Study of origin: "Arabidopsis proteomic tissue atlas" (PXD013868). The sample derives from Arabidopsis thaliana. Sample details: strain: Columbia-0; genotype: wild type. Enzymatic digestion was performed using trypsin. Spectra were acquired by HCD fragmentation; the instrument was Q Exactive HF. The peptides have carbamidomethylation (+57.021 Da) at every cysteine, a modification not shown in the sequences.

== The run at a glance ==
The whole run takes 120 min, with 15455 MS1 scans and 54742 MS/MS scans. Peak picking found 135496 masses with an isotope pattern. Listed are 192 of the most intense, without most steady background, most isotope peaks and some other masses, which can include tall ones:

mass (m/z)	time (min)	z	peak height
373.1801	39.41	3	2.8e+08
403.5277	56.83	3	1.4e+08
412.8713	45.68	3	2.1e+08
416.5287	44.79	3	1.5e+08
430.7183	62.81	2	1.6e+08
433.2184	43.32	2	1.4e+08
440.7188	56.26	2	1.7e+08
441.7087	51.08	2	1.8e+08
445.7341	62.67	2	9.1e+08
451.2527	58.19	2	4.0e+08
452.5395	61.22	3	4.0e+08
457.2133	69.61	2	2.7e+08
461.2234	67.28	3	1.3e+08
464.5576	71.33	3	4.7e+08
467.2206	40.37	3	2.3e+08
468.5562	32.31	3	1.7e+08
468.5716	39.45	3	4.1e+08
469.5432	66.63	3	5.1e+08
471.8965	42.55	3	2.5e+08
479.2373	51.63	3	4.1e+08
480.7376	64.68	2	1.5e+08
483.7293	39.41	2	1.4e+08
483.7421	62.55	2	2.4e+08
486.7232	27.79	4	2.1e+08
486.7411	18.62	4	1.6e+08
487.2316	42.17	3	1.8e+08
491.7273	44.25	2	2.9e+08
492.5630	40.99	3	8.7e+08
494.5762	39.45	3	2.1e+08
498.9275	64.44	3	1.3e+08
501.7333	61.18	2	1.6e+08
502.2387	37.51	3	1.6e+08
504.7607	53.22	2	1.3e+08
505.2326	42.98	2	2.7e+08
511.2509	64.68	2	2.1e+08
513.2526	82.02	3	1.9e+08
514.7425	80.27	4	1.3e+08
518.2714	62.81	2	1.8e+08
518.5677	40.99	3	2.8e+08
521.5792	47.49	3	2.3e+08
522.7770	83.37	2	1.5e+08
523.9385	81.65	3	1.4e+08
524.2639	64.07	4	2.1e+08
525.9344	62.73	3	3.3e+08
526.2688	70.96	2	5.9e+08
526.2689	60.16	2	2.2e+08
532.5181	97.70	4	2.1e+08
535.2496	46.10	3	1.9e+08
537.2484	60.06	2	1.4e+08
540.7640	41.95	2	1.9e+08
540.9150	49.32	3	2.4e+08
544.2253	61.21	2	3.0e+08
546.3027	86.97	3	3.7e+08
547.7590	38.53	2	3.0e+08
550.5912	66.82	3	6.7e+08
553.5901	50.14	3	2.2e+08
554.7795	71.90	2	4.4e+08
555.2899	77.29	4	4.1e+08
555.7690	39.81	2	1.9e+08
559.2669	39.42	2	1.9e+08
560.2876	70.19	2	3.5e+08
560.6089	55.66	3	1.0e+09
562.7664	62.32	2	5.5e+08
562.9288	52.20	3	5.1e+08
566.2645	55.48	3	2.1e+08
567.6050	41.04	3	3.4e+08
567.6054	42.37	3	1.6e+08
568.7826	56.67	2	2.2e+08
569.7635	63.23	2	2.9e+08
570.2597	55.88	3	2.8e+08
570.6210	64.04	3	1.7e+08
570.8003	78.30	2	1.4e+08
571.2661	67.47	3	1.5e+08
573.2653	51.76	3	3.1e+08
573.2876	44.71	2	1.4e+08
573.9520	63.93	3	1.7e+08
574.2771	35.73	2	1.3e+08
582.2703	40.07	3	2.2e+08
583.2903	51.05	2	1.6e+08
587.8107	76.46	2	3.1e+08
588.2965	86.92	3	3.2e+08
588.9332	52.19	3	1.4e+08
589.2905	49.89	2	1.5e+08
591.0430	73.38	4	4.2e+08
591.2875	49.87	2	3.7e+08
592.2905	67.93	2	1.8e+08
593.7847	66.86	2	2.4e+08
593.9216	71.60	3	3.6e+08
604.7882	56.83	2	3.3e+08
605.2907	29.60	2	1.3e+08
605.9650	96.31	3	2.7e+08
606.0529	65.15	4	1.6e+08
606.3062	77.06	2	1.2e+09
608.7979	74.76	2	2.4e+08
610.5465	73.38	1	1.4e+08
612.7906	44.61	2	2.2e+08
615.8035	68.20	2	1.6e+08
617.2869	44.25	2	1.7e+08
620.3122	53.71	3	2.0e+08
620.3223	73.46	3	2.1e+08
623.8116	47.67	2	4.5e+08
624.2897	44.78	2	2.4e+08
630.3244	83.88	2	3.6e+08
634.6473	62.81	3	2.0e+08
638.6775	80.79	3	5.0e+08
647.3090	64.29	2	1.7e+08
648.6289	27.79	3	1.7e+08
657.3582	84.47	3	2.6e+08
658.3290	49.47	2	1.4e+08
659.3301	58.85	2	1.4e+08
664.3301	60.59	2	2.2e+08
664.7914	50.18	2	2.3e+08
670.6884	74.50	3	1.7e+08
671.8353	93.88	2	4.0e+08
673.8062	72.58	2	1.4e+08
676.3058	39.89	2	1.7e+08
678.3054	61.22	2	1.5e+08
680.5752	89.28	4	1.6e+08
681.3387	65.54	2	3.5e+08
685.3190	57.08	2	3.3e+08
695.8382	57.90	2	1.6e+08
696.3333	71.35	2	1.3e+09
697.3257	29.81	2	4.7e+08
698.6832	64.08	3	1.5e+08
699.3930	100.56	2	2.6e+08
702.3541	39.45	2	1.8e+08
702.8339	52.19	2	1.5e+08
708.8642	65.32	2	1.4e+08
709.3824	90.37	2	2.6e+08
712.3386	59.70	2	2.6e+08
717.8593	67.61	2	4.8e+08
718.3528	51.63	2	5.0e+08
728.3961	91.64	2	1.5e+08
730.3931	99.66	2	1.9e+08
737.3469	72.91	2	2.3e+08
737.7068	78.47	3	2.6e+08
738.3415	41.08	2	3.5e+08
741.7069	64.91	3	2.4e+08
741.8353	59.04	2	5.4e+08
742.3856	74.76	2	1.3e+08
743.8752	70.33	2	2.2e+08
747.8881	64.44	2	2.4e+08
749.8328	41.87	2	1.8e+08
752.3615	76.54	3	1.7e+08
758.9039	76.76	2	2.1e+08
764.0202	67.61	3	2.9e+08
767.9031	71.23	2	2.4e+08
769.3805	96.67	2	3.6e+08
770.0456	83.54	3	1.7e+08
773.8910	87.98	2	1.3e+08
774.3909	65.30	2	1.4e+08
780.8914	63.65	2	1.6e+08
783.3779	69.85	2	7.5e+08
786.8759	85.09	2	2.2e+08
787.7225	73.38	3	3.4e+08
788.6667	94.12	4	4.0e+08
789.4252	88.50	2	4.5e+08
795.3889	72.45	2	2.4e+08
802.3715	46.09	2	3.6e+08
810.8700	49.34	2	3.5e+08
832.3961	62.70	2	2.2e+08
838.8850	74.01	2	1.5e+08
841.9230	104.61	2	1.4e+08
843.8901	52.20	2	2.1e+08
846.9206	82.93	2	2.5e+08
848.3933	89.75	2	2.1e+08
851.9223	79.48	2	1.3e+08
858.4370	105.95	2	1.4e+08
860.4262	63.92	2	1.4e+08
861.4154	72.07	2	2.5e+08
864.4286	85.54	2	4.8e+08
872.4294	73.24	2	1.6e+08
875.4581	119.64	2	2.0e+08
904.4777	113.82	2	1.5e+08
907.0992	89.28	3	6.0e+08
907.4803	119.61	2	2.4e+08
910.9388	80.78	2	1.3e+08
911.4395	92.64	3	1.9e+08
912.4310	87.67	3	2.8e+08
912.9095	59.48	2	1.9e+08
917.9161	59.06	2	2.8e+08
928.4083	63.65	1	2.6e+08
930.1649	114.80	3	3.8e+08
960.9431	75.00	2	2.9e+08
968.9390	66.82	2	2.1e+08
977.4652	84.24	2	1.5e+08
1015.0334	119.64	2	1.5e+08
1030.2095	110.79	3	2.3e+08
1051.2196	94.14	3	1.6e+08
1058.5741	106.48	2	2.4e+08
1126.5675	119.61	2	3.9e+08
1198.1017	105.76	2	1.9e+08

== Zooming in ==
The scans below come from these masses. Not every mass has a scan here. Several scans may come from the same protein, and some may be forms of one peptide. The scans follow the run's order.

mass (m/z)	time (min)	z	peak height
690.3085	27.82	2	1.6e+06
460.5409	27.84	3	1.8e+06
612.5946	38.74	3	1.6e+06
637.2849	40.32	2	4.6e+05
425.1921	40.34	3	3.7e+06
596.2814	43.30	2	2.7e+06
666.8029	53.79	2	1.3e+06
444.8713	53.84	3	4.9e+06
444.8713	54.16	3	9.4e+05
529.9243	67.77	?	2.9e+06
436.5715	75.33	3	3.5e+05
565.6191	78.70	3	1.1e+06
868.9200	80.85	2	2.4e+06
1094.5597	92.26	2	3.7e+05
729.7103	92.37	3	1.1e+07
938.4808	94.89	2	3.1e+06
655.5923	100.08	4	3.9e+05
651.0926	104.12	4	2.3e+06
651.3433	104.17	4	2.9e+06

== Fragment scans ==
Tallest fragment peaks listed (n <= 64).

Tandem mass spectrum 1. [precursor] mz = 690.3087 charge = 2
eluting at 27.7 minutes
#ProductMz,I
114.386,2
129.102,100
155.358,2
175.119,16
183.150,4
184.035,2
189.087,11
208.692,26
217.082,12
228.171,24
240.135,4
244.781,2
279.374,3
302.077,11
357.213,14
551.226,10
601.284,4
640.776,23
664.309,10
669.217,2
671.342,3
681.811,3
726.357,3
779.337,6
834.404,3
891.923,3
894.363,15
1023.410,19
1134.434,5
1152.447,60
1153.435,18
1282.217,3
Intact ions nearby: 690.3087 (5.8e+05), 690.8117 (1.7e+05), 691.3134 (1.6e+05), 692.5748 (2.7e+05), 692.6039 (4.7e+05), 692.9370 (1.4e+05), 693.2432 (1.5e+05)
Top hit: VKEEDDITCDR
Estimated confidence: 0.99
Other contenders: none close
Protein: Protein CHROMATIN REMODELING 20 (ATRX, F4HW51)
Peak annotations: y1 = 175.119, b2 = 228.171, b3 = 357.213, y4 = 551.226, b5 = 601.284, y10++ = 640.776, y5 = 664.309, y6 = 779.337, y7 = 894.363, y8 = 1023.410, y9-H2O = 1134.434, y9 = 1152.447

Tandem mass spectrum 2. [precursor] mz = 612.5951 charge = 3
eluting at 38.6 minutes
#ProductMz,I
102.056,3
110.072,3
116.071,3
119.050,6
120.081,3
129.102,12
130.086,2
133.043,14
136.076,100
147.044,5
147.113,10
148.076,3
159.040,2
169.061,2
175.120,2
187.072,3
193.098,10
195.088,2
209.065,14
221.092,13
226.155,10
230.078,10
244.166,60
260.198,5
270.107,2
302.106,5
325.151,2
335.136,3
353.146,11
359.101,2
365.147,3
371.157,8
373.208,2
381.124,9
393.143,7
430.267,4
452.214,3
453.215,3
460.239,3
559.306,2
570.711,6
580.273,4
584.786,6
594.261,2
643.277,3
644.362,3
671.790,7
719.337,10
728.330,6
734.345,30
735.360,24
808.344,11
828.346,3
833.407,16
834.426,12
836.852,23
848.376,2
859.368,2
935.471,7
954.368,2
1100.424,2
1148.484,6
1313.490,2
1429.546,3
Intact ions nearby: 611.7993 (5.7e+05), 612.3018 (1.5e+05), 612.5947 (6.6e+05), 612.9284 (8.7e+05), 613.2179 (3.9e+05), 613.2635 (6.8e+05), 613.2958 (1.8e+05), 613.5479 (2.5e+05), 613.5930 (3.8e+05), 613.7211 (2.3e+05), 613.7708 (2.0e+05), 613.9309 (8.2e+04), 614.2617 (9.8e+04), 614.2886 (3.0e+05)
Top hit: YGCLGHGNEECESVPK
Estimated confidence: 0.99
Other contenders: none close
Protein: RCC1-like domain-containing protein (At3g26100, A0A654FAT8)
Peak annotations: imm. E = 102.056, imm. H = 110.072, y1-H2O = 129.102, y1-NH3 = 130.086, imm. C(cam) = 133.043, imm. Y = 136.076, y1 = 147.113, a2 = 193.098, int GH = 195.088, b2 = 221.092, y2-H2O = 226.155, y2 = 244.166, b3 = 381.124, y4 = 430.267, y5 = 559.306, y11++ = 643.277, y12++ = 671.790, y6 = 719.337, y13++ = 728.330, y14++ = 808.344, y15-NH3++ = 828.346, y15++ = 836.852, y7 = 848.376, b10-NH3 = 1100.424, y10 = 1148.484

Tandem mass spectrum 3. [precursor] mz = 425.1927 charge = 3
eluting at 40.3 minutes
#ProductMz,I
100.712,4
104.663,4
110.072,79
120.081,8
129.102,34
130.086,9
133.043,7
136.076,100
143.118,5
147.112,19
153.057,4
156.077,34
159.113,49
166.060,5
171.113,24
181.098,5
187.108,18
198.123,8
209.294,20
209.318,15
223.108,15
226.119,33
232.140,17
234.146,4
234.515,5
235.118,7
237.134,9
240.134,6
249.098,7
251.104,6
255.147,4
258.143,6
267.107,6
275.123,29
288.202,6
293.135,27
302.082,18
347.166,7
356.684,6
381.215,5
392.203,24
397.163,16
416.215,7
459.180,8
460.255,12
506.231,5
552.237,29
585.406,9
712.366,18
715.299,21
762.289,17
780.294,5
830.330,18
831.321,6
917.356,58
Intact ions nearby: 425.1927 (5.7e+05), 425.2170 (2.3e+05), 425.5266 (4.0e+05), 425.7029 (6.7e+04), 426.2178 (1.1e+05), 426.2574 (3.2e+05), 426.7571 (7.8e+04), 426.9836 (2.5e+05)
Top hit: LGSVSDYCVHH
Estimated confidence: 0.99
Other contenders: none close
Protein: Universal stress protein PHOS34 (PHOS34, Q8L4N1) (or a close relative)
Peak annotations: imm. H = 110.072, imm. C(cam) = 133.043, imm. Y = 136.076, a2 = 143.118, y1 = 156.077, int SV-CO = 159.113, b2 = 171.113, int SV = 187.108, int VH = 237.134, b3-H2O = 240.134, b3 = 258.143, y2-H2O = 275.123, y2 = 293.135, y3 = 392.203, int CVH = 397.163, y7++ = 459.180, y4 = 552.237, y5 = 715.299, y6 = 830.330, y7 = 917.356

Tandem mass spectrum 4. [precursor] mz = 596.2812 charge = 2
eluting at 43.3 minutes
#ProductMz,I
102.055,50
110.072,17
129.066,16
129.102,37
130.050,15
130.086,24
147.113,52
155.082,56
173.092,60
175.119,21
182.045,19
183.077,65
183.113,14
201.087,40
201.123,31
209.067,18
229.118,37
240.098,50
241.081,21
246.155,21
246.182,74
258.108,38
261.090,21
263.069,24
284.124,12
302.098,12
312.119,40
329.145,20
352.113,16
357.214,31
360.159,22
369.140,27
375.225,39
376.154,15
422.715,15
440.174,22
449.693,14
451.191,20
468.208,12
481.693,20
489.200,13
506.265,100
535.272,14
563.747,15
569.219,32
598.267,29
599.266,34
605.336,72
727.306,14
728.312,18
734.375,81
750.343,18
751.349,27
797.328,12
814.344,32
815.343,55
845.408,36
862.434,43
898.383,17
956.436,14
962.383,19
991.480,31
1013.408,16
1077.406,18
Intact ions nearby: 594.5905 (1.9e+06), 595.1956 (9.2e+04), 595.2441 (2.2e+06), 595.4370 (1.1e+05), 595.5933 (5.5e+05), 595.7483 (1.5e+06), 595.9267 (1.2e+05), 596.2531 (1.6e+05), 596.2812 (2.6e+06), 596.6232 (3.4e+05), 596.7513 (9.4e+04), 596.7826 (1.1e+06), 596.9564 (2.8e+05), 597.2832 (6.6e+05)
Top hit: EAEQEVMEVK
Estimated confidence: 0.99
Other contenders: none close
Protein: Protein CHROMATIN REMODELING 20 (ATRX, F4HW51)
Peak annotations: a1 = 102.055, y1-H2O = 129.102, y1-NH3 = 130.086, y1 = 147.113, a2 = 173.092, b2-H2O = 183.077, b2 = 201.087, int EV-CO = 201.123, int EV = 229.118, int EQ-H2O = 240.098, y2 = 246.182, int EQ = 258.108, int ME = 261.090, b3-H2O = 312.119, int AEQ = 329.145, y3-H2O = 357.214, int EVM = 360.159, y3 = 375.225, y7-H2O++ = 422.715, b4-H2O = 440.174, int EVME = 489.200, y4 = 506.265, b5-H2O = 569.219, y5 = 605.336, y6 = 734.375, y7-NH3 = 845.408, y7 = 862.434, y8 = 991.480

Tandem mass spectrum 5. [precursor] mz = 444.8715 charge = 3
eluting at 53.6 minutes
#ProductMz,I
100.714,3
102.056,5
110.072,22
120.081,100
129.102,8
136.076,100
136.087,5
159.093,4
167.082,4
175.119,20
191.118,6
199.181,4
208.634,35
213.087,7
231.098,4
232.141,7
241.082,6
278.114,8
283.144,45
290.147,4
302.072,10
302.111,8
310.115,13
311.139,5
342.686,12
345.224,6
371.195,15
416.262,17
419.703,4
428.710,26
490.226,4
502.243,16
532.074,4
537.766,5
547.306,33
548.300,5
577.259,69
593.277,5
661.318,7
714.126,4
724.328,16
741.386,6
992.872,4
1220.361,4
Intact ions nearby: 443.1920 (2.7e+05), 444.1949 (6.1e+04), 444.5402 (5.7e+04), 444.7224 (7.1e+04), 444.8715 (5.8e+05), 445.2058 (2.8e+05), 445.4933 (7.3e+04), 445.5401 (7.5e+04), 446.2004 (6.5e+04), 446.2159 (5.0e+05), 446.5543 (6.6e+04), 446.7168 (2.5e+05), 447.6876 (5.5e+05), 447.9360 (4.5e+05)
Top hit: EEAFDGHMAIGR
Estimated confidence: 0.99
Other contenders: none close
Protein: Uncharacterized TPR repeat-containing protein At1g05150 (At1g05150, O23052)
Peak annotations: a1 = 102.056, imm. H = 110.072, imm. F = 120.081, y1 = 175.119, y4++ = 208.634, a2 = 231.098, y2 = 232.141, b2-H2O = 241.082, int DGH = 310.115, y6++ = 342.686, y3 = 345.224, y7++ = 371.195, y4 = 416.262, y8-H2O++ = 419.703, y8++ = 428.710, y9++ = 502.243, y10++ = 537.766, y5 = 547.306, y11-H2O++ = 593.277, y7 = 741.386

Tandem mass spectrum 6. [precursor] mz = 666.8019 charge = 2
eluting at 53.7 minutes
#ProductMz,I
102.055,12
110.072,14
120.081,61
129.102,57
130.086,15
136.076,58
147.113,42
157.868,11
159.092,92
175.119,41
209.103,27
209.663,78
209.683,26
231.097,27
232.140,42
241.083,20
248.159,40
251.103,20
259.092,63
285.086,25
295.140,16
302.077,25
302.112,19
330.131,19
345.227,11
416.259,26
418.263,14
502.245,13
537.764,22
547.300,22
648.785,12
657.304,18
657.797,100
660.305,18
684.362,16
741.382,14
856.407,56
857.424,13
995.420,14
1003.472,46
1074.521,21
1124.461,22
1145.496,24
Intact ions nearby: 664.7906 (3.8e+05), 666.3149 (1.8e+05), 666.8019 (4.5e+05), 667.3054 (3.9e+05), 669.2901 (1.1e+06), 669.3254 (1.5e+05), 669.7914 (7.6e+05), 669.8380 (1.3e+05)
The same neutral mass as scan 5, in a different charge state and at about the same time. The peaks in common include scan 5's y1, y2, y3, y4, y5, y7, y9++ and y10++.
Top hit: EEAFDGHMAIGR
Estimated confidence: 0.99
Other contenders: none close
Protein: Uncharacterized TPR repeat-containing protein At1g05150 (At1g05150, O23052)
Peak annotations: a1 = 102.055, imm. H = 110.072, imm. F = 120.081, y1 = 175.119, a2 = 231.097, y2 = 232.140, b2-H2O = 241.083, b2 = 259.092, b3 = 330.131, y3 = 345.227, y4 = 416.259, y9++ = 502.245, y10++ = 537.764, y5 = 547.300, precursor-H2O++ = 657.797, y6 = 684.362, y7 = 741.382, y8 = 856.407, y9 = 1003.472, y10 = 1074.521

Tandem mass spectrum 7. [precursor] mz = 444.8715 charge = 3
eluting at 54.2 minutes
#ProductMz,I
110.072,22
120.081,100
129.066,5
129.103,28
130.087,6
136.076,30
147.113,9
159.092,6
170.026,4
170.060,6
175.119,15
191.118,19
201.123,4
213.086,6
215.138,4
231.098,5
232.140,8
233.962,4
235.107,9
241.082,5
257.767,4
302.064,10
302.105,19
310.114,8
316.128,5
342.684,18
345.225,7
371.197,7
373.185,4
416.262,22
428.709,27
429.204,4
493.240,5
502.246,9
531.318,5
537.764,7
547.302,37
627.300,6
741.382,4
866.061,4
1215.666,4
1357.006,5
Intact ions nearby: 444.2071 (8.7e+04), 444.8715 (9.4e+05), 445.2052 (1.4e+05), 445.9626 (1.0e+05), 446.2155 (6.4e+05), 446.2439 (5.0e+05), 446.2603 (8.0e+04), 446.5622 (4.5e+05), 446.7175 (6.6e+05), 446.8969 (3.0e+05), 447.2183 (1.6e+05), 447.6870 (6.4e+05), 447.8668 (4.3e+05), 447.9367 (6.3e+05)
The same precursor as scan 5. The peaks in common include that scan's y4, y5, y6++, y7, y7++, y8++, y9++ and y10++.
Top hit: EEAFDGHMAIGR
Estimated confidence: 0.99
Other contenders: none close
Protein: Uncharacterized TPR repeat-containing protein At1g05150 (At1g05150, O23052)
Peak annotations: imm. H = 110.072, imm. F = 120.081, y1 = 175.119, a2 = 231.098, y2 = 232.140, b2-H2O = 241.082, int DGH = 310.114, y6++ = 342.684, y3 = 345.225, y7++ = 371.197, y4 = 416.262, y8++ = 428.709, y9-H2O++ = 493.240, y9++ = 502.246, y10++ = 537.764, y5 = 547.302, y7 = 741.382

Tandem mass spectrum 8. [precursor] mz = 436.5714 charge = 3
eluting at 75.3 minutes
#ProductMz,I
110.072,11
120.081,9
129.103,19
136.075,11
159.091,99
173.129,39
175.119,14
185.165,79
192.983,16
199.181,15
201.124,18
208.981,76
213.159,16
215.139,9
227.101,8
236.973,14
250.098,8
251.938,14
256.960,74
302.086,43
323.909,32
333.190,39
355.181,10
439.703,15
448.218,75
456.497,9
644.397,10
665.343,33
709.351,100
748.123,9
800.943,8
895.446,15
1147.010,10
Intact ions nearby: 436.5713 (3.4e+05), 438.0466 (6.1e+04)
Top hit: VLTVWPNHWR
Estimated confidence: 0.90
Other contenders: none close
Protein: Uncharacterized TPR repeat-containing protein At1g05150 (At1g05150, O23052)
Peak annotations: imm. H = 110.072, imm. W = 159.091, int TV-CO = 173.129, y1 = 175.119, a2 = 185.165, int TV = 201.124, b2 = 213.159, int LT = 215.139, y5++ = 355.181, y6-NH3++ = 439.703, y6++ = 448.218, y5 = 709.351

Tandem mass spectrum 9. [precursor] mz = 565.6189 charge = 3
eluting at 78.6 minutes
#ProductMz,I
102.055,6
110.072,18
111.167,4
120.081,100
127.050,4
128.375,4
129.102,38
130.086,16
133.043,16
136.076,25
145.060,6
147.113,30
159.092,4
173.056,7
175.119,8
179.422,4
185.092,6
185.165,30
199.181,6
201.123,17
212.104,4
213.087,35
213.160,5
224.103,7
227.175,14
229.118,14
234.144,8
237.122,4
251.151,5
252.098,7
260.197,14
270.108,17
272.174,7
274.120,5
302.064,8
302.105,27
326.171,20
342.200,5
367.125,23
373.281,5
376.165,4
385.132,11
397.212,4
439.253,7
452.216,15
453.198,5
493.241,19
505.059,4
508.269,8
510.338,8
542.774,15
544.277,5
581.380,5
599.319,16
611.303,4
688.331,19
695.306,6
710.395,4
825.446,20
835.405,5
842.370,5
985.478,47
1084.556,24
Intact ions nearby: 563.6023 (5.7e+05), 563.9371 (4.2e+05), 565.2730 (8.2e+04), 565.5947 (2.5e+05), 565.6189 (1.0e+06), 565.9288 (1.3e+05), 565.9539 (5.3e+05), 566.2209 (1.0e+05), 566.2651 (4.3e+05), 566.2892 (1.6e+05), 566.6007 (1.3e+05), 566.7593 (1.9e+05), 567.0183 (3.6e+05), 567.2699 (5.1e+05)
Top hit: DGPDILVCDEAHIIK
Estimated confidence: 0.99
Other contenders: none close
Protein: Protein CHROMATIN REMODELING 20 (ATRX, F4HW51)
Peak annotations: imm. E = 102.055, imm. H = 110.072, y1-H2O = 129.102, y1-NH3 = 130.086, imm. C(cam) = 133.043, a2 = 145.060, y1 = 147.113, b2 = 173.056, b3-H2O = 252.098, y2 = 260.197, b3 = 270.108, int PDI = 326.171, int DIL = 342.200, b4-H2O = 367.125, y3 = 373.281, b4 = 385.132, int PDIL = 439.253, y8++ = 493.241, y13+++ = 508.269, y4 = 510.338, y9++ = 542.774, y5 = 581.380, y10++ = 599.319, b6 = 611.303, y7 = 825.446, y8 = 985.478, y9 = 1084.556

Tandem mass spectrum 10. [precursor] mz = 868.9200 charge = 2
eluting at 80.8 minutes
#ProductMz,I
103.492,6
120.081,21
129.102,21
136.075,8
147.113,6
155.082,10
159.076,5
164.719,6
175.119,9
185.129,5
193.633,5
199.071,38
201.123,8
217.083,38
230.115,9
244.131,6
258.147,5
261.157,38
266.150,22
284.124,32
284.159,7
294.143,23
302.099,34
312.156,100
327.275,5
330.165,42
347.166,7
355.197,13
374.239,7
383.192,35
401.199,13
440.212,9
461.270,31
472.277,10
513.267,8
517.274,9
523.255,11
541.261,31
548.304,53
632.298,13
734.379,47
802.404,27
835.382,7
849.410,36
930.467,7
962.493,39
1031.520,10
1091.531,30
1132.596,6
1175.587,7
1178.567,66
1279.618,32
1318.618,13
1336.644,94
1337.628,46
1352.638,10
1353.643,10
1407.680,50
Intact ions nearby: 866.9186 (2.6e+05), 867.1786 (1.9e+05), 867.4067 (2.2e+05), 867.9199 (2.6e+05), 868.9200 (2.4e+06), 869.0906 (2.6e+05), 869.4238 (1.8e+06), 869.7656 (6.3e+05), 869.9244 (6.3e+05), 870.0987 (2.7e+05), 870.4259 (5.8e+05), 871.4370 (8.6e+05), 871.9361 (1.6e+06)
Top hit: ESLAGTSELDWSSLNK
Estimated confidence: 0.99
Other contenders: none close
Protein: Protein CHROMATIN REMODELING 20 (ATRX, F4HW51)
Peak annotations: y1-H2O = 129.102, y1 = 147.113, int GT = 159.076, int LA = 185.129, b2-H2O = 199.071, int SL = 201.123, b2 = 217.083, int AGT = 230.115, y2-NH3 = 244.131, y2 = 261.157, b3-H2O = 312.156, b3 = 330.165, y3 = 374.239, b4-H2O = 383.192, b4 = 401.199, b5-H2O = 440.212, y4 = 461.270, b6-H2O = 541.261, y5 = 548.304, y6 = 734.379, y7 = 849.410, y8 = 962.493, y9 = 1091.531, y10 = 1178.567, y11 = 1279.618, y12-H2O = 1318.618, y12 = 1336.644, y13 = 1407.680

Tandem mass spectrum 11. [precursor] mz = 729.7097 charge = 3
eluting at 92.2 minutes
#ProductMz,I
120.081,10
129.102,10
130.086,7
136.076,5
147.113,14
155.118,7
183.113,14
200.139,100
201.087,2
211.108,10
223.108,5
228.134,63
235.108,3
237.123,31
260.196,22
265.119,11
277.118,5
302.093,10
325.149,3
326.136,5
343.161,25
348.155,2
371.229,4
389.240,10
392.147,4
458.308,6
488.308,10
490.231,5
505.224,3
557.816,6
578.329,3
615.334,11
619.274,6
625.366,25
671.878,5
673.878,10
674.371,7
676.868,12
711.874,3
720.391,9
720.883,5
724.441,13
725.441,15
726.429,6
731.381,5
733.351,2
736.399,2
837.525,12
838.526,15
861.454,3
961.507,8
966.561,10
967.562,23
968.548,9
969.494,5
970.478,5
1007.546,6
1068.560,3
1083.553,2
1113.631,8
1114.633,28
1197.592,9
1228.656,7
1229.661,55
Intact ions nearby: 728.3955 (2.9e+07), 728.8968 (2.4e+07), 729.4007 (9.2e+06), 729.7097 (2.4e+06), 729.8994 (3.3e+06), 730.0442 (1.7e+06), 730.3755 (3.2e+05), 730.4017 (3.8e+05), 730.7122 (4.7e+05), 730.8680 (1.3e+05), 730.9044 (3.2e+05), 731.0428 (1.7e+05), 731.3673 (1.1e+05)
Top hit: TYAEFIDPNKGLTYDGLLR with an M+1 precursor
Estimated confidence: 0.80
Other contenders: none close
Protein: Uncharacterized TPR repeat-containing protein At1g05150 (At1g05150, O23052), if the peptide is right
Peak annotations: imm. F = 120.081, imm. Y = 136.076, a2 = 237.123, b2 = 265.119, y4 = 458.308, y12++ = 673.878, y13++ = 731.381, y6 = 736.399, y15++ = 861.454, y17++ = 961.507, y9 = 1007.546

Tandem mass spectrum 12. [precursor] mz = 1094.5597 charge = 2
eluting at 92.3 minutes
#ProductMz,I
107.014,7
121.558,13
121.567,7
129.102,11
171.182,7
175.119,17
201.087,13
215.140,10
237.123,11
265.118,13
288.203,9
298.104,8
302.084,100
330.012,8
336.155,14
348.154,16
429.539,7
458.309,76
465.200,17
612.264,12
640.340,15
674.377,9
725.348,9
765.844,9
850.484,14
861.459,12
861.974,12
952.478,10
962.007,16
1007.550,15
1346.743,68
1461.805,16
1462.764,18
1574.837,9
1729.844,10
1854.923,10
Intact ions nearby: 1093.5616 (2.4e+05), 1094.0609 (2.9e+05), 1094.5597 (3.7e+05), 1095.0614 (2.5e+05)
Top hit: TYAEFIDPNKGLTYDGLLR with an M+2 precursor
Estimated confidence: 0.98
Other contenders: none close
Protein: Uncharacterized TPR repeat-containing protein At1g05150 (At1g05150, O23052)
Peak annotations: y1 = 175.119, int AE = 201.087, int LT = 215.140, a2 = 237.123, b2 = 265.118, y2 = 288.203, b3 = 336.155, int AEF = 348.154, y4 = 458.309, b4 = 465.200, b5 = 612.264, b6 = 725.348, y15++ = 861.459, y9 = 1007.550, y12 = 1346.743, y14 = 1574.837

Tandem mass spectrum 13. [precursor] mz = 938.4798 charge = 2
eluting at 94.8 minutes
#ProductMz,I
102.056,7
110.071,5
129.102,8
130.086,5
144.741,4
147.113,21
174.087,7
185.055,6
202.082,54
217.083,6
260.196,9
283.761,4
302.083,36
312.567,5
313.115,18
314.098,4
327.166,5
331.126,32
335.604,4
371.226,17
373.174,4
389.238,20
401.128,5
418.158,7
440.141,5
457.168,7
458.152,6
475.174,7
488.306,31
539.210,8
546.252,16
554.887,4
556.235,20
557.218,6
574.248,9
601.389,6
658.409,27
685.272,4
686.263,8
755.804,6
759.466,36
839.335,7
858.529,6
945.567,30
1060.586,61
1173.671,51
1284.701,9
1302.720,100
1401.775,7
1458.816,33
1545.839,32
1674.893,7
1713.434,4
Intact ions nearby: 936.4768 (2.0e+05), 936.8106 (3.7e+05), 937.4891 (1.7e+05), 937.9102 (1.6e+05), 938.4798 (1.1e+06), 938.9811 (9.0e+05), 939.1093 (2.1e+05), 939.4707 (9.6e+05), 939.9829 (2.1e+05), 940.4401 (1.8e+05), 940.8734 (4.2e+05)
Top hit: NSESGVELDSVTGLVELK
Estimated confidence: 0.99
Other contenders: none close
Protein: ABC transporter B family member 1 (ABCB1, Q9ZR72)
Peak annotations: imm. E = 102.056, y1-H2O = 129.102, y1-NH3 = 130.086, y1 = 147.113, a2 = 174.087, b2-NH3 = 185.055, b2 = 202.082, int SE = 217.083, y2 = 260.196, b3-H2O = 313.115, b3-NH3 = 314.098, b3 = 331.126, y3-H2O = 371.226, int ESGV = 373.174, y3 = 389.238, b4-NH3 = 401.128, b4 = 418.158, b5-H2O = 457.168, b5-NH3 = 458.152, b5 = 475.174, y4 = 488.306, a6 = 546.252, b6-H2O = 556.235, b6-NH3 = 557.218, b6 = 574.248, y5 = 601.389, y6 = 658.409, b7-H2O = 685.272, b7-NH3 = 686.263, y7 = 759.466, y8 = 858.529, y9 = 945.567, y10 = 1060.586, y11 = 1173.671, y12-H2O = 1284.701, y12 = 1302.720, y13 = 1401.775, y14 = 1458.816, y15 = 1545.839, y16 = 1674.893

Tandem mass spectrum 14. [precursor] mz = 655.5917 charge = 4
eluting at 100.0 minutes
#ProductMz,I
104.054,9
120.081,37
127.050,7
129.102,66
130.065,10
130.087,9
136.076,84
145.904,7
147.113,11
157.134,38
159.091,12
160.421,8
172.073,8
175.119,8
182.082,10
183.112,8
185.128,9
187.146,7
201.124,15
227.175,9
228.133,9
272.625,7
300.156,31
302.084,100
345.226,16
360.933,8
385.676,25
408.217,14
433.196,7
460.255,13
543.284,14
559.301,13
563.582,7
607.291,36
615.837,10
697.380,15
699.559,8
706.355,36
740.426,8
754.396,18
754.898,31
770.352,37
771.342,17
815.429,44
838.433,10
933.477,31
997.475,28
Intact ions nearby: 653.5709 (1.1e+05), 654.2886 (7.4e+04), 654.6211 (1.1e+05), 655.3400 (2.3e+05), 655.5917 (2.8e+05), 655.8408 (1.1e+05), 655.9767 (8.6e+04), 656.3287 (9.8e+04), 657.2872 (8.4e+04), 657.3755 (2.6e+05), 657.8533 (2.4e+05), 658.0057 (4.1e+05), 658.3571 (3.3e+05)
Top hit: AIDLKPGHVDALYNLGGLYM[Oxidation]DLGR with an M+2 precursor
Estimated confidence: 0.95
Other contenders: none close
Protein: Uncharacterized TPR repeat-containing protein At1g05150 (At1g05150, O23052) (or a close relative)
Peak annotations: imm. M = 104.054, imm. Y = 136.076, a2 = 157.134, y1 = 175.119, b2 = 185.128, int NL = 228.133, b3 = 300.156, y3 = 345.226, y6++ = 385.676, b8-NH3++ = 408.217, y4 = 460.255, b11++ = 559.301, y5 = 607.291, b12++ = 615.837, b13++ = 697.380, y6-CH4SO = 706.355, b14++ = 754.396, b14++ M+1 = 754.898, y6 = 770.352, b8-NH3 = 815.429, y9-CH4SO = 933.477, y9 = 997.475

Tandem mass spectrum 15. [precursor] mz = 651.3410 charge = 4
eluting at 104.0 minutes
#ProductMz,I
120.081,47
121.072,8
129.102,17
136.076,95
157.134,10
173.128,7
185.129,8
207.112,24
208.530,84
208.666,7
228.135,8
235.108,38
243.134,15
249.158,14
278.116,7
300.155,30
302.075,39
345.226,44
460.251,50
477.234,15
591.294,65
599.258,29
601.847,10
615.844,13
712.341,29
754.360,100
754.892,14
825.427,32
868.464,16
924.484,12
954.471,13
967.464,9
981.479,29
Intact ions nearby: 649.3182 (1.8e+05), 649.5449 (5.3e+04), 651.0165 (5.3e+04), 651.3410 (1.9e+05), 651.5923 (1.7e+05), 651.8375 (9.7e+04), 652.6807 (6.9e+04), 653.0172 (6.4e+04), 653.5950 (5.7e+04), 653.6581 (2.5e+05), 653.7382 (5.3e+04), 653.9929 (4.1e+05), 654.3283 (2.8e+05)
Top hit: AIDLKPGHVDALYN[Deamidated]LGGLYMDLGR
Estimated confidence: 0.85
Other contenders: none close
Protein: Uncharacterized TPR repeat-containing protein At1g05150 (At1g05150, O23052) (or a close relative)
Peak annotations: imm. Y = 136.076, a2 = 157.134, b2 = 185.129, int LGG = 228.135, b3 = 300.155, y3 = 345.226, y4 = 460.251, y5 = 591.294, b12++ = 615.844, y6 = 754.360, b14++ = 754.892, b17++ = 868.464, y17++ = 954.471, y9 = 981.479

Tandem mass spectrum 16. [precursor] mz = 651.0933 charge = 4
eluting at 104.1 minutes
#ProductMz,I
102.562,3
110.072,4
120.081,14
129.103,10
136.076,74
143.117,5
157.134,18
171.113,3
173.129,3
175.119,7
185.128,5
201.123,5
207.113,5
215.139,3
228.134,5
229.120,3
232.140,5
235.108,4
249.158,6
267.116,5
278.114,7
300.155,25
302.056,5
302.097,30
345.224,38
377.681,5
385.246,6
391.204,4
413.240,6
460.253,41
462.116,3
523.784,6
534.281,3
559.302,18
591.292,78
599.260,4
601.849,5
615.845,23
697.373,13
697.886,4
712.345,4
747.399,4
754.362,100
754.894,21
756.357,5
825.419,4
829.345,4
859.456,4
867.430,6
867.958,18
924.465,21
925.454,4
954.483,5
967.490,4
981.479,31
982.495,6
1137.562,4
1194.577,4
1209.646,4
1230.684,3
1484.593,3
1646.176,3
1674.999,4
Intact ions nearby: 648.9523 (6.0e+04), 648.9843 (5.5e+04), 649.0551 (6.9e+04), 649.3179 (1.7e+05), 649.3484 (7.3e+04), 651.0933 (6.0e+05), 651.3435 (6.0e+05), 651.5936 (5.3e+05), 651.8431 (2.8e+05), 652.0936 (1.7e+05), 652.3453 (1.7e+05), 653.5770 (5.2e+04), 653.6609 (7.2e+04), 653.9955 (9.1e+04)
Relative to scan 15, this peptide measures about 0.99 Da lighter. The peaks in common include scan 15's b2, b3, b12++, y3, y4, y5, y6 and y9. Shifted by that mass, divided by the ion's charge: that scan's b17++ to 867.958.
Top hit: AIDLKPGHVDALYNLGGLYMDLGR
Estimated confidence: 0.99
Other contenders: none close
Protein: Uncharacterized TPR repeat-containing protein At1g05150 (At1g05150, O23052) (or a close relative)
Peak annotations: imm. H = 110.072, imm. Y = 136.076, int LG-CO = 143.117, a2 = 157.134, int LG = 171.113, y1 = 175.119, b2 = 185.128, int ID-CO = 201.123, int NL = 228.134, int ID = 229.120, y2 = 232.140, int YN = 278.114, b3 = 300.155, y3 = 345.224, y6++ = 377.681, a4 = 385.246, b4 = 413.240, y4 = 460.253, b10++ = 523.784, b11++ = 559.302, y5 = 591.292, b12++ = 615.845, b13++ = 697.373, y6 = 754.362, b17-NH3++ = 859.456, y7 = 867.430, b17++ = 867.958, y8 = 924.465, y9 = 981.479, y18++ = 982.495, b12 = 1230.684

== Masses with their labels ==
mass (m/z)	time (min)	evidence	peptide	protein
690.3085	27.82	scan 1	VKEEDDITCDR	ATRX
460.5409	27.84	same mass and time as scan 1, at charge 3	VKEEDDITCDR	ATRX
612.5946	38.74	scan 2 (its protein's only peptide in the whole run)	YGCLGHGNEECESVPK	RCC1-like domain-containing protein (A0A654FAT8) (rests on one peptide)
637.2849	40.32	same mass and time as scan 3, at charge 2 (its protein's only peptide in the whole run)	LGSVSDYCVHH	PHOS34 (or a close relative) (rests on one peptide)
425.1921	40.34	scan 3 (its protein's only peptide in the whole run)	LGSVSDYCVHH	PHOS34 (or a close relative) (rests on one peptide)
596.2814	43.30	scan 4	EAEQEVMEVK	ATRX
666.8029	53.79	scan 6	EEAFDGHMAIGR	At1g05150
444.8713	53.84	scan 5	EEAFDGHMAIGR	At1g05150
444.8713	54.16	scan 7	EEAFDGHMAIGR	At1g05150
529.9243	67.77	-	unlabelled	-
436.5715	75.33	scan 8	VLTVWPNHWR	At1g05150
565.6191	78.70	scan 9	DGPDILVCDEAHIIK	ATRX
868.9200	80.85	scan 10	ESLAGTSELDWSSLNK	ATRX
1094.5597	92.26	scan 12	TYAEFIDPNKGLTYDGLLR with an M+2 precursor	At1g05150
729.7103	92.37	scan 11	TYAEFIDPNKGLTYDGLLR with an M+1 precursor (uncertain)	At1g05150, if the peptide is right
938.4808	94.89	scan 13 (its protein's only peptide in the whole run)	NSESGVELDSVTGLVELK	ABCB1 (rests on one peptide)
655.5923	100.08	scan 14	AIDLKPGHVDALYNLGGLYM[Oxidation]DLGR with an M+2 precursor	At1g05150 (or a close relative)
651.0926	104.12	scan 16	AIDLKPGHVDALYNLGGLYMDLGR	At1g05150 (or a close relative)
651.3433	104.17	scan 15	AIDLKPGHVDALYN[Deamidated]LGGLYMDLGR	At1g05150 (or a close relative)

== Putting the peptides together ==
- Scans 1, 4, 9 and 10: 4 peptides of Protein CHROMATIN REMODELING 20 (ATRX, F4HW51). These scans cover residues 38-47, 278-293, 373-383 and 867-881 of its 1479 residues.
- Scans 5, 6, 7, 8, 12, 14, 15 and 16: 4 peptides of Uncharacterized TPR repeat-containing protein At1g05150 (At1g05150, O23052). These scans cover residues 59-77, 231-242, 404-427 and 438-447 of its 808 residues. 1 of the peptides could also come from a close relative. Scan 11 may belong here too.